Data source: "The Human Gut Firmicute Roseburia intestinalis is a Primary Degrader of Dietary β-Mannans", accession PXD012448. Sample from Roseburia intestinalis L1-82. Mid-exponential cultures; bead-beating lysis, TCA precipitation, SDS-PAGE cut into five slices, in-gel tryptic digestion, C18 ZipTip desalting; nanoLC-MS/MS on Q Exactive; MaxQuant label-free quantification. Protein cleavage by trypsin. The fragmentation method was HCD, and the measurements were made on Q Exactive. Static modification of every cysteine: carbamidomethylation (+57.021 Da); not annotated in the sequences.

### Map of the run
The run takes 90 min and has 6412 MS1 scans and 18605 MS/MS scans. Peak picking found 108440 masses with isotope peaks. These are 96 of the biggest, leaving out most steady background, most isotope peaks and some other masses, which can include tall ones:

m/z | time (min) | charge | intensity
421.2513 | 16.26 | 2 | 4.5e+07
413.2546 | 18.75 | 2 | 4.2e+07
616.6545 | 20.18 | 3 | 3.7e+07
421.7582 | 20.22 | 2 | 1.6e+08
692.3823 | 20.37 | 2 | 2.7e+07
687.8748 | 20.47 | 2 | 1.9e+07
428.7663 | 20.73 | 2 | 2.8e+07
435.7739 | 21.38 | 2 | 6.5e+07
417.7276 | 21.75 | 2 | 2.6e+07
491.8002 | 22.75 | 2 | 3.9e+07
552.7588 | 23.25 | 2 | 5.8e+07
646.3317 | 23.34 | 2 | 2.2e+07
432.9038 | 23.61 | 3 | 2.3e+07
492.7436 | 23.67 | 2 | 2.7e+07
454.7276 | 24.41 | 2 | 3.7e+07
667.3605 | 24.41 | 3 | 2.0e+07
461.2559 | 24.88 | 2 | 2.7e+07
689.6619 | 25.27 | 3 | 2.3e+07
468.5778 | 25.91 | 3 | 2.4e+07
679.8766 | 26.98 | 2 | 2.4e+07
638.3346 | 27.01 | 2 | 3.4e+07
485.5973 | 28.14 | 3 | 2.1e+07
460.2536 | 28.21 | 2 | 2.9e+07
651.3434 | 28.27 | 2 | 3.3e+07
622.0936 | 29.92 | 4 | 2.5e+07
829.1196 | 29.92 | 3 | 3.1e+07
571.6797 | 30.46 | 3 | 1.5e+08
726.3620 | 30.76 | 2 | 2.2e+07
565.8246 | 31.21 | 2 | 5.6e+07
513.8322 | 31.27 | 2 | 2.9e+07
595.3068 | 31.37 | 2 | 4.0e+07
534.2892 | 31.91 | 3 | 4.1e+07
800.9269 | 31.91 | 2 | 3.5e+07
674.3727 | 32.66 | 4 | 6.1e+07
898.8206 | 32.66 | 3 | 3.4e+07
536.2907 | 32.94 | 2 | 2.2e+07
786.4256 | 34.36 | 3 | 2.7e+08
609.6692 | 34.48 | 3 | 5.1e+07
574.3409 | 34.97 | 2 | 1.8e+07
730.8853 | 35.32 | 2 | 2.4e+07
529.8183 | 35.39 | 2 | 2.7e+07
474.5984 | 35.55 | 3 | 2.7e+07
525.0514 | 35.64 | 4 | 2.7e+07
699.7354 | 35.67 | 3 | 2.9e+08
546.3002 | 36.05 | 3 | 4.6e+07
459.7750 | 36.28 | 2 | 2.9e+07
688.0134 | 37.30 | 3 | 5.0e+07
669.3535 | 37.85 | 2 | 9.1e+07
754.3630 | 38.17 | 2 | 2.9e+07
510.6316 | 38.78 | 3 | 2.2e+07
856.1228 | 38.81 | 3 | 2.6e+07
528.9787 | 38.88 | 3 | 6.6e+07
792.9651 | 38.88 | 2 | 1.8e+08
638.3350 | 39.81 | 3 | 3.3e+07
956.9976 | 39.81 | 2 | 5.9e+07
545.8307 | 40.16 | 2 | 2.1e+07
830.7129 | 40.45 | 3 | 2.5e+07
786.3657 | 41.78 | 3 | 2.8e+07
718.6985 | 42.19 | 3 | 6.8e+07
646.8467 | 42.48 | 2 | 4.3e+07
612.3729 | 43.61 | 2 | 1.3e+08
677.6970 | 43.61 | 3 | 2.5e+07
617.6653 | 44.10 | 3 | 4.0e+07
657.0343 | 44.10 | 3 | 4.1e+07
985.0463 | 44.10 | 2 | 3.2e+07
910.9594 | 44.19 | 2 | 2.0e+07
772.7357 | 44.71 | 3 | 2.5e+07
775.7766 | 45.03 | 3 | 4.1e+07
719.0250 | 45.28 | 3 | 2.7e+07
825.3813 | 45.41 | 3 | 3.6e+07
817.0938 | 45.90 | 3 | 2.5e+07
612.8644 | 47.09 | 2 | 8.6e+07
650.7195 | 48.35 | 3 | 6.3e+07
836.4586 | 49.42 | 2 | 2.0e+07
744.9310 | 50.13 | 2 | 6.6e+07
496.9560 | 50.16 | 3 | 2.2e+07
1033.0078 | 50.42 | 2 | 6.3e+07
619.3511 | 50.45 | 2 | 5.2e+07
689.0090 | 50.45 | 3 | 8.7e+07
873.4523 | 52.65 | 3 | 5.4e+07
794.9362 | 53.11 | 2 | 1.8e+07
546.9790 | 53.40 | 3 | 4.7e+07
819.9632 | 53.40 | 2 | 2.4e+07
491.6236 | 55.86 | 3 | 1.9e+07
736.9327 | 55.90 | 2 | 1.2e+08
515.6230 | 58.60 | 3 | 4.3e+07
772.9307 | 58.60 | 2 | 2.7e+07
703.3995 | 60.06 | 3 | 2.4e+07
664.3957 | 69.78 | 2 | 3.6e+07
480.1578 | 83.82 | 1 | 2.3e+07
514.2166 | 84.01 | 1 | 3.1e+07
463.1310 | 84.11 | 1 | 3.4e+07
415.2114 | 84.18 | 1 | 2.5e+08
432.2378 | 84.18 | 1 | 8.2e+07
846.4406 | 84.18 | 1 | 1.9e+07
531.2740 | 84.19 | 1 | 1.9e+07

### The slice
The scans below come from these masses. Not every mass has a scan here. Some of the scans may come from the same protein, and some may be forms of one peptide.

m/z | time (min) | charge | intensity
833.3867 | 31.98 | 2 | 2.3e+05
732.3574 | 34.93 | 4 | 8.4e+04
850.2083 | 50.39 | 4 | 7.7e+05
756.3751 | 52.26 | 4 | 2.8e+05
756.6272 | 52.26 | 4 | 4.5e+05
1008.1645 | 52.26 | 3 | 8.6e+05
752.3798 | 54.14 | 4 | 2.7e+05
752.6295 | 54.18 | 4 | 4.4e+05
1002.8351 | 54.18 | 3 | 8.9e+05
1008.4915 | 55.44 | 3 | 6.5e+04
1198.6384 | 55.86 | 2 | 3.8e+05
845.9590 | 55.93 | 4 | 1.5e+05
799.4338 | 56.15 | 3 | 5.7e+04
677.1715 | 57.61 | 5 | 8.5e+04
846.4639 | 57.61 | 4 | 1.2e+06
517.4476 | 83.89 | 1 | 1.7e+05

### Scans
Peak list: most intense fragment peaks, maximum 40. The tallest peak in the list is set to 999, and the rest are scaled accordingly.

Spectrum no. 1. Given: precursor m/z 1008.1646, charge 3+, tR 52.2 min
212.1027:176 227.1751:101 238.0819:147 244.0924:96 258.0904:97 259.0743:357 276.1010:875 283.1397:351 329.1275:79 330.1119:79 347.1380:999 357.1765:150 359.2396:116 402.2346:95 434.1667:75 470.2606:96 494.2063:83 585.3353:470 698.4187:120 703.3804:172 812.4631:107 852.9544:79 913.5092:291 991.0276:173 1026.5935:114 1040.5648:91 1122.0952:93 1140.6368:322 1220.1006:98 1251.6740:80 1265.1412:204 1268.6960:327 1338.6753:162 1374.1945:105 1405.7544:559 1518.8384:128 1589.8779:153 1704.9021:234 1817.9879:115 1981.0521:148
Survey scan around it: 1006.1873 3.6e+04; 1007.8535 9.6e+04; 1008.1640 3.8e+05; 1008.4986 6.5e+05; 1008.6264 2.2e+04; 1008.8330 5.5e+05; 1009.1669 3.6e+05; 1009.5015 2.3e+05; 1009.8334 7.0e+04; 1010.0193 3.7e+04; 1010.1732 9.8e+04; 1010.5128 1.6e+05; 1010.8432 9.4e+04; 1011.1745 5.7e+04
First choice: M(+15.99)QAFGNDYVYIDAIHQNITNLPELAR
P(correct): 99%
Matched peaks: y(3) 359.2396, y(5) 585.3353, y(6) 698.4187, y(7) 812.4631, y(8) 913.5092, y(9) 1026.5935, y(10) 1140.6368, y(11) 1268.6960, y(12) 1405.7544, y(12)++ 703.3804, y(13) 1518.8384, y(14) 1589.8779, y(15) 1704.9021, y(15)++ 852.9544, y(16) 1817.9879, y(17) 1981.0521, y(17)++ 991.0276, y(18)++ 1040.5648, y(19)++ 1122.0952, y(22)++ 1265.1412, y(23)++ 1338.6753, y(24)++ 1374.1945, b(2) 276.1010, b(3) 347.1380, b(4) 494.2063, y(11)-NH3 1251.6740, b(2)-CH4SO 212.1027, b(2)-H2O 258.0904, b(2)-NH3 259.0743, b(3)-CH4SO 283.1397, b(3)-H2O 329.1275, b(3)-NH3 330.1119, internal-FGND 434.1667

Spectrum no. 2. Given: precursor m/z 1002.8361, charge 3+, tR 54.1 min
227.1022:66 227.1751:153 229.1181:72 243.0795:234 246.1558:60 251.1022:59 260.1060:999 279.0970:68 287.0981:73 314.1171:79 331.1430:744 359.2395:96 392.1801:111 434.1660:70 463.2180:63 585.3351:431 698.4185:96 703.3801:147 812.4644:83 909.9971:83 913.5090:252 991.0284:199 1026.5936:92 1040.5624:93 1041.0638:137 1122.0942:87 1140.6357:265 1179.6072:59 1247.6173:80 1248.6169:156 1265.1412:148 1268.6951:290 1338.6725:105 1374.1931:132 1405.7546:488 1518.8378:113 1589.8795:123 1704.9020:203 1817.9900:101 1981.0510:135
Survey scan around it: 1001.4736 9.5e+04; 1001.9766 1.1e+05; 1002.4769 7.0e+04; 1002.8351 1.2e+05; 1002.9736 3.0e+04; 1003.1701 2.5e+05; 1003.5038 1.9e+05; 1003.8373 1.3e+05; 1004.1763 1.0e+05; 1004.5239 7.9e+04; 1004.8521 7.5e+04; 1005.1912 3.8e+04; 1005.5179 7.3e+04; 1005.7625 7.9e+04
Relative to scan 1, the neutral mass is about 15.99 Da lighter. Shared peaks include scan 1's y(16), y(17), y(17)++, y(18)++, y(19)++, y(22)++, y(23)++ and y(24)++. Moved by the same mass: scan 1's b(3) to 331.1430.
First choice: MQAFGNDYVYIDAIHQNITNLPELAR
P(correct): 99%
Matched peaks: y(2) 246.1558, y(3) 359.2395, y(5) 585.3351, y(6) 698.4185, y(7) 812.4644, y(8) 913.5090, y(9) 1026.5936, y(10) 1140.6357, y(11) 1268.6951, y(12) 1405.7546, y(12)++ 703.3801, y(13) 1518.8378, y(14) 1589.8795, y(15) 1704.9020, y(16) 1817.9900, y(17) 1981.0510, y(17)++ 991.0284, y(18)++ 1040.5624, y(19)++ 1122.0942, y(20)++ 1179.6072, y(22)++ 1265.1412, y(23)++ 1338.6725, y(24)++ 1374.1931, b(2) 260.1060, b(3) 331.1430, b(2)-NH3 243.0795, b(3)-NH3 314.1171, internal-PE 227.1022, internal-ID 229.1181, internal-DY-CO 251.1022, internal-DY 279.0970, internal-GND 287.0981, internal-YID 392.1801, internal-FGND 434.1660, internal-YIDA 463.2180, y(18)++ isotope 1041.0638

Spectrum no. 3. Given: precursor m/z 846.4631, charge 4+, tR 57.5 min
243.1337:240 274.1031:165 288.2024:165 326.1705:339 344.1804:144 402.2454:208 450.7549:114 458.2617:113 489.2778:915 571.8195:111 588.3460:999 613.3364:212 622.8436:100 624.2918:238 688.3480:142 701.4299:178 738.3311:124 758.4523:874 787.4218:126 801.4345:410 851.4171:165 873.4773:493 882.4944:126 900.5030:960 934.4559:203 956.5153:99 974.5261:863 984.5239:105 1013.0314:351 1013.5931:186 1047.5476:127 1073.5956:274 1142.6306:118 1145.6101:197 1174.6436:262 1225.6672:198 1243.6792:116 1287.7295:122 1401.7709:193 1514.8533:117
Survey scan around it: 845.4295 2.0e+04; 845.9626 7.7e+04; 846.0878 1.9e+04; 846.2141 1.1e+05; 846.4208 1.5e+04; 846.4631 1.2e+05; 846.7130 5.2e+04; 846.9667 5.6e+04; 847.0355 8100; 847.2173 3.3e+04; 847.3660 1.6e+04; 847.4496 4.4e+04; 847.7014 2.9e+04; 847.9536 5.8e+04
First choice: LTDKTELVIETLGGMQHLNLTVTDGLVSNIR at M+2
P(correct): 99%
Matched peaks: y(2) 288.2024, y(3) 402.2454, y(4) 489.2778, y(5) 588.3460, y(6) 701.4299, y(7) 758.4523, y(8) 873.4773, y(9) 974.5261, y(10) 1073.5956, y(11) 1174.6436, y(12) 1287.7295, y(13) 1401.7709, y(14) 1514.8533, y(18)++ 984.5239, y(19)++ 1013.0314, b(4) 458.2617, b(6) 688.3480, b(7) 801.4345, b(8) 900.5030, b(8)++ 450.7549, b(9) 1013.5931, b(10) 1142.6306, b(10)++ 571.8195, b(11) 1243.6792, b(19)++ 1047.5476, y(9)-H2O 956.5153, b(8)-H2O 882.4944, b(11)-H2O 1225.6672, b(11)-H2O++ 613.3364, b(21)-H2O++ 1145.6101, internal-EL 243.1337, internal-TDG 274.1031, internal-TEL-H2O 326.1705, internal-TEL 344.1804

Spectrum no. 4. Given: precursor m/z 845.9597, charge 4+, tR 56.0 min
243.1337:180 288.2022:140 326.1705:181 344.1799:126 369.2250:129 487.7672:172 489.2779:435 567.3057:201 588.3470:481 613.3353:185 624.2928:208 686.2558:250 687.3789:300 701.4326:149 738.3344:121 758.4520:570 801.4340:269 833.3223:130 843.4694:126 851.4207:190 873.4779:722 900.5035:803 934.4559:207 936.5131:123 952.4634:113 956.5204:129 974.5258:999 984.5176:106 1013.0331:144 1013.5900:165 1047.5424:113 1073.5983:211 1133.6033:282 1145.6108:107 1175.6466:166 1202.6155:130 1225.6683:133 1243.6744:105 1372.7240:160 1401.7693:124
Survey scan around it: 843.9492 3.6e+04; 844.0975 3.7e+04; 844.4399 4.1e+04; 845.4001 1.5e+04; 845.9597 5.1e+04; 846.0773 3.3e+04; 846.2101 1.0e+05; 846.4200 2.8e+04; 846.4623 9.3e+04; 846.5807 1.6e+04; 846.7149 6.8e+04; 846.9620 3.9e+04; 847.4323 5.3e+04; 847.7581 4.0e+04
First choice: LTDKTELVIETLGGMQHLNLTVTDGLVSNIR
P(correct): 99%
Matched peaks: y(2) 288.2022, y(4) 489.2779, y(5) 588.3470, y(6) 701.4326, y(7) 758.4520, y(8) 873.4779, y(9) 974.5258, y(9)++ 487.7672, y(10) 1073.5983, y(13) 1401.7693, y(18)++ 984.5176, y(19)++ 1013.0331, b(7) 801.4340, b(8) 900.5035, b(9) 1013.5900, b(11) 1243.6744, b(19)++ 1047.5424, y(9)-H2O 956.5204, b(11)-H2O 1225.6683, b(11)-H2O++ 613.3353, b(21)-H2O++ 1145.6108, internal-EL 243.1337, internal-TEL-H2O 326.1705, internal-TEL 344.1799

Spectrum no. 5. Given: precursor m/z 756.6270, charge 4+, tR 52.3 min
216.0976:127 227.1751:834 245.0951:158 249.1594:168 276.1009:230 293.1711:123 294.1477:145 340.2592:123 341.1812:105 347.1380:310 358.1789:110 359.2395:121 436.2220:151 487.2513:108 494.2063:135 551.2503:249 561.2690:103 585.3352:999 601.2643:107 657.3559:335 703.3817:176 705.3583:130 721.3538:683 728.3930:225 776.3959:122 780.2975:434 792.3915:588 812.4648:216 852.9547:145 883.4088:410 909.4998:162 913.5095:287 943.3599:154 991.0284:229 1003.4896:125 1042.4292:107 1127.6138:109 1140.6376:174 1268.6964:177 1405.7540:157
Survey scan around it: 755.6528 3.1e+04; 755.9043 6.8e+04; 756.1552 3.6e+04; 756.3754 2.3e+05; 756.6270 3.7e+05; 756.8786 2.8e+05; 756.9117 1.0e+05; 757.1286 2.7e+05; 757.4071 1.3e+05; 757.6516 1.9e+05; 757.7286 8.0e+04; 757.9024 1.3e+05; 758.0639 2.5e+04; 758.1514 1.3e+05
First choice: M(+15.99)QAFGNDYVYIDAIHQNITNLPELAR at M+1
P(correct): 99%
Matched peaks: y(3) 359.2395, y(5) 585.3352, y(5)++ 293.1711, y(7) 812.4648, y(8) 913.5095, y(10) 1140.6376, y(11) 1268.6964, y(12) 1405.7540, y(12)++ 703.3817, y(15)++ 852.9547, y(16)++ 909.4998, y(17)++ 991.0284, b(2) 276.1009, b(3) 347.1380, b(4) 494.2063, b(7) 780.2975, b(8) 943.3599, b(9) 1042.4292, internal-TN 216.0976

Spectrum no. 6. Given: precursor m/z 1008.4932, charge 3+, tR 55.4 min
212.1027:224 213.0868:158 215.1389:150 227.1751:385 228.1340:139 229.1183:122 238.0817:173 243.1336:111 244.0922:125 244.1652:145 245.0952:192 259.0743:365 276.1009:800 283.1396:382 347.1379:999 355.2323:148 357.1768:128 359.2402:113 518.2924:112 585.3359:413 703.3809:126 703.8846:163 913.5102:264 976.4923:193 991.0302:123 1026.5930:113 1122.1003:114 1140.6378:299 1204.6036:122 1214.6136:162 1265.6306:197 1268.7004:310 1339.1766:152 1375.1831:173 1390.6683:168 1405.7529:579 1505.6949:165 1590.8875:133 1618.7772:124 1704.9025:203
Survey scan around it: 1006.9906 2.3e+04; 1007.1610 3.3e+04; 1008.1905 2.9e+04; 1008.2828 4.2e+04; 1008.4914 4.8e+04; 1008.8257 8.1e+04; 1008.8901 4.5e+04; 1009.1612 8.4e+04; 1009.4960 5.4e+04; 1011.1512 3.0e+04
Relative to scan 1, the neutral mass is about 0.99 Da heavier. Shared peaks include scan 1's y(9), y(10), y(11), y(12), y(12)++, y(15), y(17)++ and y(19)++. Shifted by that mass, divided by the ion's charge: that scan's y(22)++ to 1265.6306, y(23)++ to 1339.1766.
First choice: M(+15.99)QAFGN(+0.98)DYVYIDAIHQNITNLPELAR
P(correct): 95%
Matched peaks: y(3) 359.2402, y(5) 585.3359, y(8) 913.5102, y(9) 1026.5930, y(10) 1140.6378, y(11) 1268.7004, y(12) 1405.7529, y(12)++ 703.3809, y(15) 1704.9025, y(17)++ 991.0302, y(19)++ 1122.1003, y(22)++ 1265.6306, y(23)++ 1339.1766, b(2) 276.1009, b(3) 347.1379, b(2)-CH4SO 212.1027, b(2)-NH3 259.0743, b(3)-CH4SO 283.1396, internal-IT 215.1389, internal-NI 228.1340, internal-ID 229.1183, internal-EL 243.1336, y(12)++ isotope 703.8846

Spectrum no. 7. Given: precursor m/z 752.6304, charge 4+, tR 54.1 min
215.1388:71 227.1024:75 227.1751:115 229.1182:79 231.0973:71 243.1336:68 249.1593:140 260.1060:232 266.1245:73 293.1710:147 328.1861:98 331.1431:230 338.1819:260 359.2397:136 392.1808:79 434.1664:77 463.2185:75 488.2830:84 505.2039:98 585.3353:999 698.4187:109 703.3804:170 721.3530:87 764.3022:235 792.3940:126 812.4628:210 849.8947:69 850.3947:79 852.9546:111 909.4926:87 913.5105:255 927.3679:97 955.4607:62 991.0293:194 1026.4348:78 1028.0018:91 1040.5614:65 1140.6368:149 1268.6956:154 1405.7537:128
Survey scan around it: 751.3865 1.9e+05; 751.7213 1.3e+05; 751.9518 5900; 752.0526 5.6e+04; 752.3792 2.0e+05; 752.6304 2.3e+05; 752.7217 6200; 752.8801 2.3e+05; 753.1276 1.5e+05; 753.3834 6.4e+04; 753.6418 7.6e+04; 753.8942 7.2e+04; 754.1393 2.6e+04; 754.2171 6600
First choice: MQAFGNDYVYIDAIHQNITNLPELAR at M+1
P(correct): 99%
Matched peaks: y(3) 359.2397, y(4) 488.2830, y(5) 585.3353, y(5)++ 293.1710, y(6) 698.4187, y(7) 812.4628, y(8) 913.5105, y(10) 1140.6368, y(11) 1268.6956, y(12) 1405.7537, y(12)++ 703.3804, y(15)++ 852.9546, y(16)++ 909.4926, y(17)++ 991.0293, y(18)++ 1040.5614, b(2) 260.1060, b(3) 331.1431, b(7) 764.3022, b(8) 927.3679, b(9) 1026.4348, internal-IT 215.1388, internal-PE 227.1024, internal-ID 229.1182, internal-EL 243.1336, internal-HQ 266.1245, internal-YID 392.1808, internal-FGND 434.1664, internal-YIDA 463.2185

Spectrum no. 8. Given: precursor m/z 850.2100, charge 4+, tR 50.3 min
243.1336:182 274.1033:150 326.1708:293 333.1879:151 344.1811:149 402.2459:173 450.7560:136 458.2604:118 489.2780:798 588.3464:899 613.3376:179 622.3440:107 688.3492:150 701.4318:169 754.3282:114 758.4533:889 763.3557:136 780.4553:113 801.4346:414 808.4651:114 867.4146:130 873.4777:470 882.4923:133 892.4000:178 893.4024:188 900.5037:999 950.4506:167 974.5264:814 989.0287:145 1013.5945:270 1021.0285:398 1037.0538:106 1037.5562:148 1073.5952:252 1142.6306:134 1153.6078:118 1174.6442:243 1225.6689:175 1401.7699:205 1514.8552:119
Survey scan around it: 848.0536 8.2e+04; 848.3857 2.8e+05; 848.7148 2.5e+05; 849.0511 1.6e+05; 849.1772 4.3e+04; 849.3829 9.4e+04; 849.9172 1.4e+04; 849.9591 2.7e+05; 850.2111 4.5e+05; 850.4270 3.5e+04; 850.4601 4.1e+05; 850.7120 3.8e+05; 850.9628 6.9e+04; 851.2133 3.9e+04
First choice: LTDKTELVIETLGGM(+15.99)QHLNLTVTDGLVSNIR at M+1
P(correct): 98%
Matched peaks: y(3) 402.2459, y(4) 489.2780, y(5) 588.3464, y(6) 701.4318, y(7) 758.4533, y(8) 873.4777, y(9) 974.5264, y(10) 1073.5952, y(11) 1174.6442, y(13) 1401.7699, y(14) 1514.8552, y(19)++ 1021.0285, b(4) 458.2604, b(6) 688.3492, b(7) 801.4346, b(8) 900.5037, b(8)++ 450.7560, b(9) 1013.5945, b(10) 1142.6306, b(11)++ 622.3440, y(19)-CH4SO++ 989.0287, b(8)-H2O 882.4923, b(11)-H2O 1225.6689, b(11)-H2O++ 613.3376, b(21)-H2O++ 1153.6078, internal-EL 243.1336, internal-TDG 274.1033, internal-TEL-H2O 326.1708, internal-TEL 344.1811

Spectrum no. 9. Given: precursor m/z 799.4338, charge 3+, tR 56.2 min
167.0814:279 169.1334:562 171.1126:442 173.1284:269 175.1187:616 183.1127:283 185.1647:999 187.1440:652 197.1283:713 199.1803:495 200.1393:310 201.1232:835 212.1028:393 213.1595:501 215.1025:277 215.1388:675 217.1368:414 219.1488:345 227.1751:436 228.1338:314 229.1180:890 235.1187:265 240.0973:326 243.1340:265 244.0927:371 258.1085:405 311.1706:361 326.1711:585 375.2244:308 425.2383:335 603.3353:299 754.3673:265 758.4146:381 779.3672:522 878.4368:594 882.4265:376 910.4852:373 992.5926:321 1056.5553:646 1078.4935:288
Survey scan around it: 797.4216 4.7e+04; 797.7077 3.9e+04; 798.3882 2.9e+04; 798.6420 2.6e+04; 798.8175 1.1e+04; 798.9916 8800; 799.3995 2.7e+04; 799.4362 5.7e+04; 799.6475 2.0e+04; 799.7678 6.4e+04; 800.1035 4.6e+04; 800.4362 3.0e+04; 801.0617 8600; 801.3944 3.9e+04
First choice: VIPVNTNLDQFVEQPVEVLDK
P(correct): 60%
Matched peaks: y(3) 375.2244, y(5) 603.3353, y(9) 1056.5553, b(2) 213.1595, y(8)-NH3 910.4852, y(15)-NH3++ 878.4368, a(2) 185.1647, internal-PVN 311.1706, internal-PVE 326.1711, internal-PVEV 425.2383

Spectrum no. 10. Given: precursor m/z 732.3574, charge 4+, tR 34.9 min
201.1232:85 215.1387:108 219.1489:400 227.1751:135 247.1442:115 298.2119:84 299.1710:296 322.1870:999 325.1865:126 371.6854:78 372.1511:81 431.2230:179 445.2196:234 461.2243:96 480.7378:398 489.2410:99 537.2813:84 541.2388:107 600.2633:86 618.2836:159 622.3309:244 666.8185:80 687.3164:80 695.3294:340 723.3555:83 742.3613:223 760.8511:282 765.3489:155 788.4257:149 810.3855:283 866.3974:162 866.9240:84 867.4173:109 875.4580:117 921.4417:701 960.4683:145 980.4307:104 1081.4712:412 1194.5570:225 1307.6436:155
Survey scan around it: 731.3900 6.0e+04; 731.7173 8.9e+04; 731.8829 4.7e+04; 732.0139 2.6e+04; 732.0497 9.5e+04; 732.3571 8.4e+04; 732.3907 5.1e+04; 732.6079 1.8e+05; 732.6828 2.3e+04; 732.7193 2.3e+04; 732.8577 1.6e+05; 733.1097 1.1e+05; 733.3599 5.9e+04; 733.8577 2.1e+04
First choice: FVSDRHFAIGSDGMVLICPSDKGDFR
P(correct): 99%
Matched peaks: y(2) 322.1870, y(5) 622.3309, y(8) 921.4417, y(8)++ 461.2243, y(9) 1081.4712, y(9)++ 541.2388, y(10) 1194.5570, y(11) 1307.6436, b(2) 247.1442, b(6) 742.3613, b(6)++ 371.6854, b(7)++ 445.2196, b(8) 960.4683, b(8)++ 480.7378, b(9)++ 537.2813, b(12)++ 666.8185, b(13)++ 695.3294, b(14)++ 760.8511, b(15)++ 810.3855, b(16)++ 866.9240, a(2) 219.1489, internal-LI 227.1751, internal-PSDKGD 600.2633
Probable co-eluting peptide: EAGIQTDIVENGTTFEENAR/3 at m/z 732.02, with y(4) 489.2410, y(5) 618.2836, y(6) 765.3489, y(7) 866.3974

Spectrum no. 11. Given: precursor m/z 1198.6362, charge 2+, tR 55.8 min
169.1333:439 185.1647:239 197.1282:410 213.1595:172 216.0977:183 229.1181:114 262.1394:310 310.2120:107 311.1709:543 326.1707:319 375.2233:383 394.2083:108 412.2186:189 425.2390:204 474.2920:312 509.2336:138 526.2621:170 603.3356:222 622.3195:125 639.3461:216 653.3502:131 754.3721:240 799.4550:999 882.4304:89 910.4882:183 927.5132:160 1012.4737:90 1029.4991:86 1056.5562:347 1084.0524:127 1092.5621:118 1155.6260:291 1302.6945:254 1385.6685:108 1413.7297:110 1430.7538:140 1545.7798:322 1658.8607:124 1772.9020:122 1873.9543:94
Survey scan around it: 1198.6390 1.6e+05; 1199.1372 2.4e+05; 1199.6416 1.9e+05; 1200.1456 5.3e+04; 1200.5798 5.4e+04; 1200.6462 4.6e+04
First choice: VIPVNTNLDQFVEQPVEVLDK
P(correct): 99%
Matched peaks: y(2) 262.1394, y(3) 375.2233, y(4) 474.2920, y(5) 603.3356, y(7) 799.4550, y(8) 927.5132, y(9) 1056.5562, y(10) 1155.6260, y(11) 1302.6945, y(12) 1430.7538, y(13) 1545.7798, y(14) 1658.8607, y(15) 1772.9020, y(16) 1873.9543, y(19)++ 1092.5621, b(2) 213.1595, b(3) 310.2120, y(8)-NH3 910.4882, y(12)-NH3 1413.7297, y(19)-NH3++ 1084.0524, a(2) 185.1647, internal-PV-CO 169.1333, internal-PV 197.1282, internal-NT 216.0977, internal-LD 229.1181, internal-PVN 311.1709, internal-PVE 326.1707, internal-PVNT 412.2186, internal-PVEV 425.2390, internal-PVNTN 526.2621, internal-PVNTNL 639.3461, internal-PVEVLD 653.3502

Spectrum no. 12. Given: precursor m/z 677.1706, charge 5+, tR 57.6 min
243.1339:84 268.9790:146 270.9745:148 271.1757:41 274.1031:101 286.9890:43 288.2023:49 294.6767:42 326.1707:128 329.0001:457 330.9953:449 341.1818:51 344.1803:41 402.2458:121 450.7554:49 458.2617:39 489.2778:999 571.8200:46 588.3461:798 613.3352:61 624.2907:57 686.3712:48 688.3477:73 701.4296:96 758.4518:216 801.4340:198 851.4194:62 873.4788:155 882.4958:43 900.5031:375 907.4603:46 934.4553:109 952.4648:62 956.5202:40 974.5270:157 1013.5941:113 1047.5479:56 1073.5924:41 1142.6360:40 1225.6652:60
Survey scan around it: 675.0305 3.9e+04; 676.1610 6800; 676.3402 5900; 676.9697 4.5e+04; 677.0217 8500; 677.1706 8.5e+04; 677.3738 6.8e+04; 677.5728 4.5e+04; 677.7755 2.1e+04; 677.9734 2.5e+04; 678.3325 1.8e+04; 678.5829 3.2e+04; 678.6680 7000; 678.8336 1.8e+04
First choice: LTDKTELVIETLGGMQHLNLTVTDGLVSNIR at M+1
P(correct): 98%
Matched peaks: y(2) 288.2023, y(3) 402.2458, y(4) 489.2778, y(5) 588.3461, y(5)++ 294.6767, y(6) 701.4296, y(7) 758.4518, y(8) 873.4788, y(9) 974.5270, y(10) 1073.5924, b(4) 458.2617, b(6) 688.3477, b(7) 801.4340, b(8) 900.5031, b(8)++ 450.7554, b(9) 1013.5941, b(10) 1142.6360, b(10)++ 571.8200, b(19)++ 1047.5479, y(2)-NH3 271.1757, y(9)-H2O 956.5202, b(8)-H2O 882.4958, b(11)-H2O 1225.6652, b(11)-H2O++ 613.3352, internal-EL 243.1339, internal-TDG 274.1031, internal-TEL-H2O 326.1707, internal-TEL 344.1803

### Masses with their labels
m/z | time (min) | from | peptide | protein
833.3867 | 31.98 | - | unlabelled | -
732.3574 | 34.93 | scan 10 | FVSDRHFAIGSDGMVLICPSDKGDFR | dapF
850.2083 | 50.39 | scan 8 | LTDKTELVIETLGGM(+15.99)QHLNLTVTDGLVSNIR at M+1 | dapF
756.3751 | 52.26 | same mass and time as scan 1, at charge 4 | M(+15.99)QAFGNDYVYIDAIHQNITNLPELAR | dapF
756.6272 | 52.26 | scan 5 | M(+15.99)QAFGNDYVYIDAIHQNITNLPELAR at M+1 | dapF
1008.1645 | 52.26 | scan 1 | M(+15.99)QAFGNDYVYIDAIHQNITNLPELAR | dapF
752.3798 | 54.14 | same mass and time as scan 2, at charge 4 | MQAFGNDYVYIDAIHQNITNLPELAR | dapF
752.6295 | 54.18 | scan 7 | MQAFGNDYVYIDAIHQNITNLPELAR at M+1 | dapF
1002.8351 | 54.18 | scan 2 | MQAFGNDYVYIDAIHQNITNLPELAR | dapF
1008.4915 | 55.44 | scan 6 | M(+15.99)QAFGN(+0.98)DYVYIDAIHQNITNLPELAR | dapF
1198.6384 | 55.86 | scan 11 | VIPVNTNLDQFVEQPVEVLDK | dapF
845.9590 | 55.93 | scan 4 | LTDKTELVIETLGGMQHLNLTVTDGLVSNIR | dapF
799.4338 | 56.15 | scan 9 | VIPVNTNLDQFVEQPVEVLDK (uncertain) | dapF, if the peptide is right
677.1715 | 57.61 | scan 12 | LTDKTELVIETLGGMQHLNLTVTDGLVSNIR at M+1 | dapF
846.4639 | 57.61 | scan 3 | LTDKTELVIETLGGMQHLNLTVTDGLVSNIR at M+2 | dapF
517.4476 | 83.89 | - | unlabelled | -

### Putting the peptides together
- Scans 1, 2, 3, 4, 5, 6, 7, 8, 10, 11 and 12: 4 peptides of Diaminopimelate epimerase (dapF, C7GD72). These scans cover residues 10-61, 91-121 and 133-153 of its 288 residues. Scan 9 may belong here too.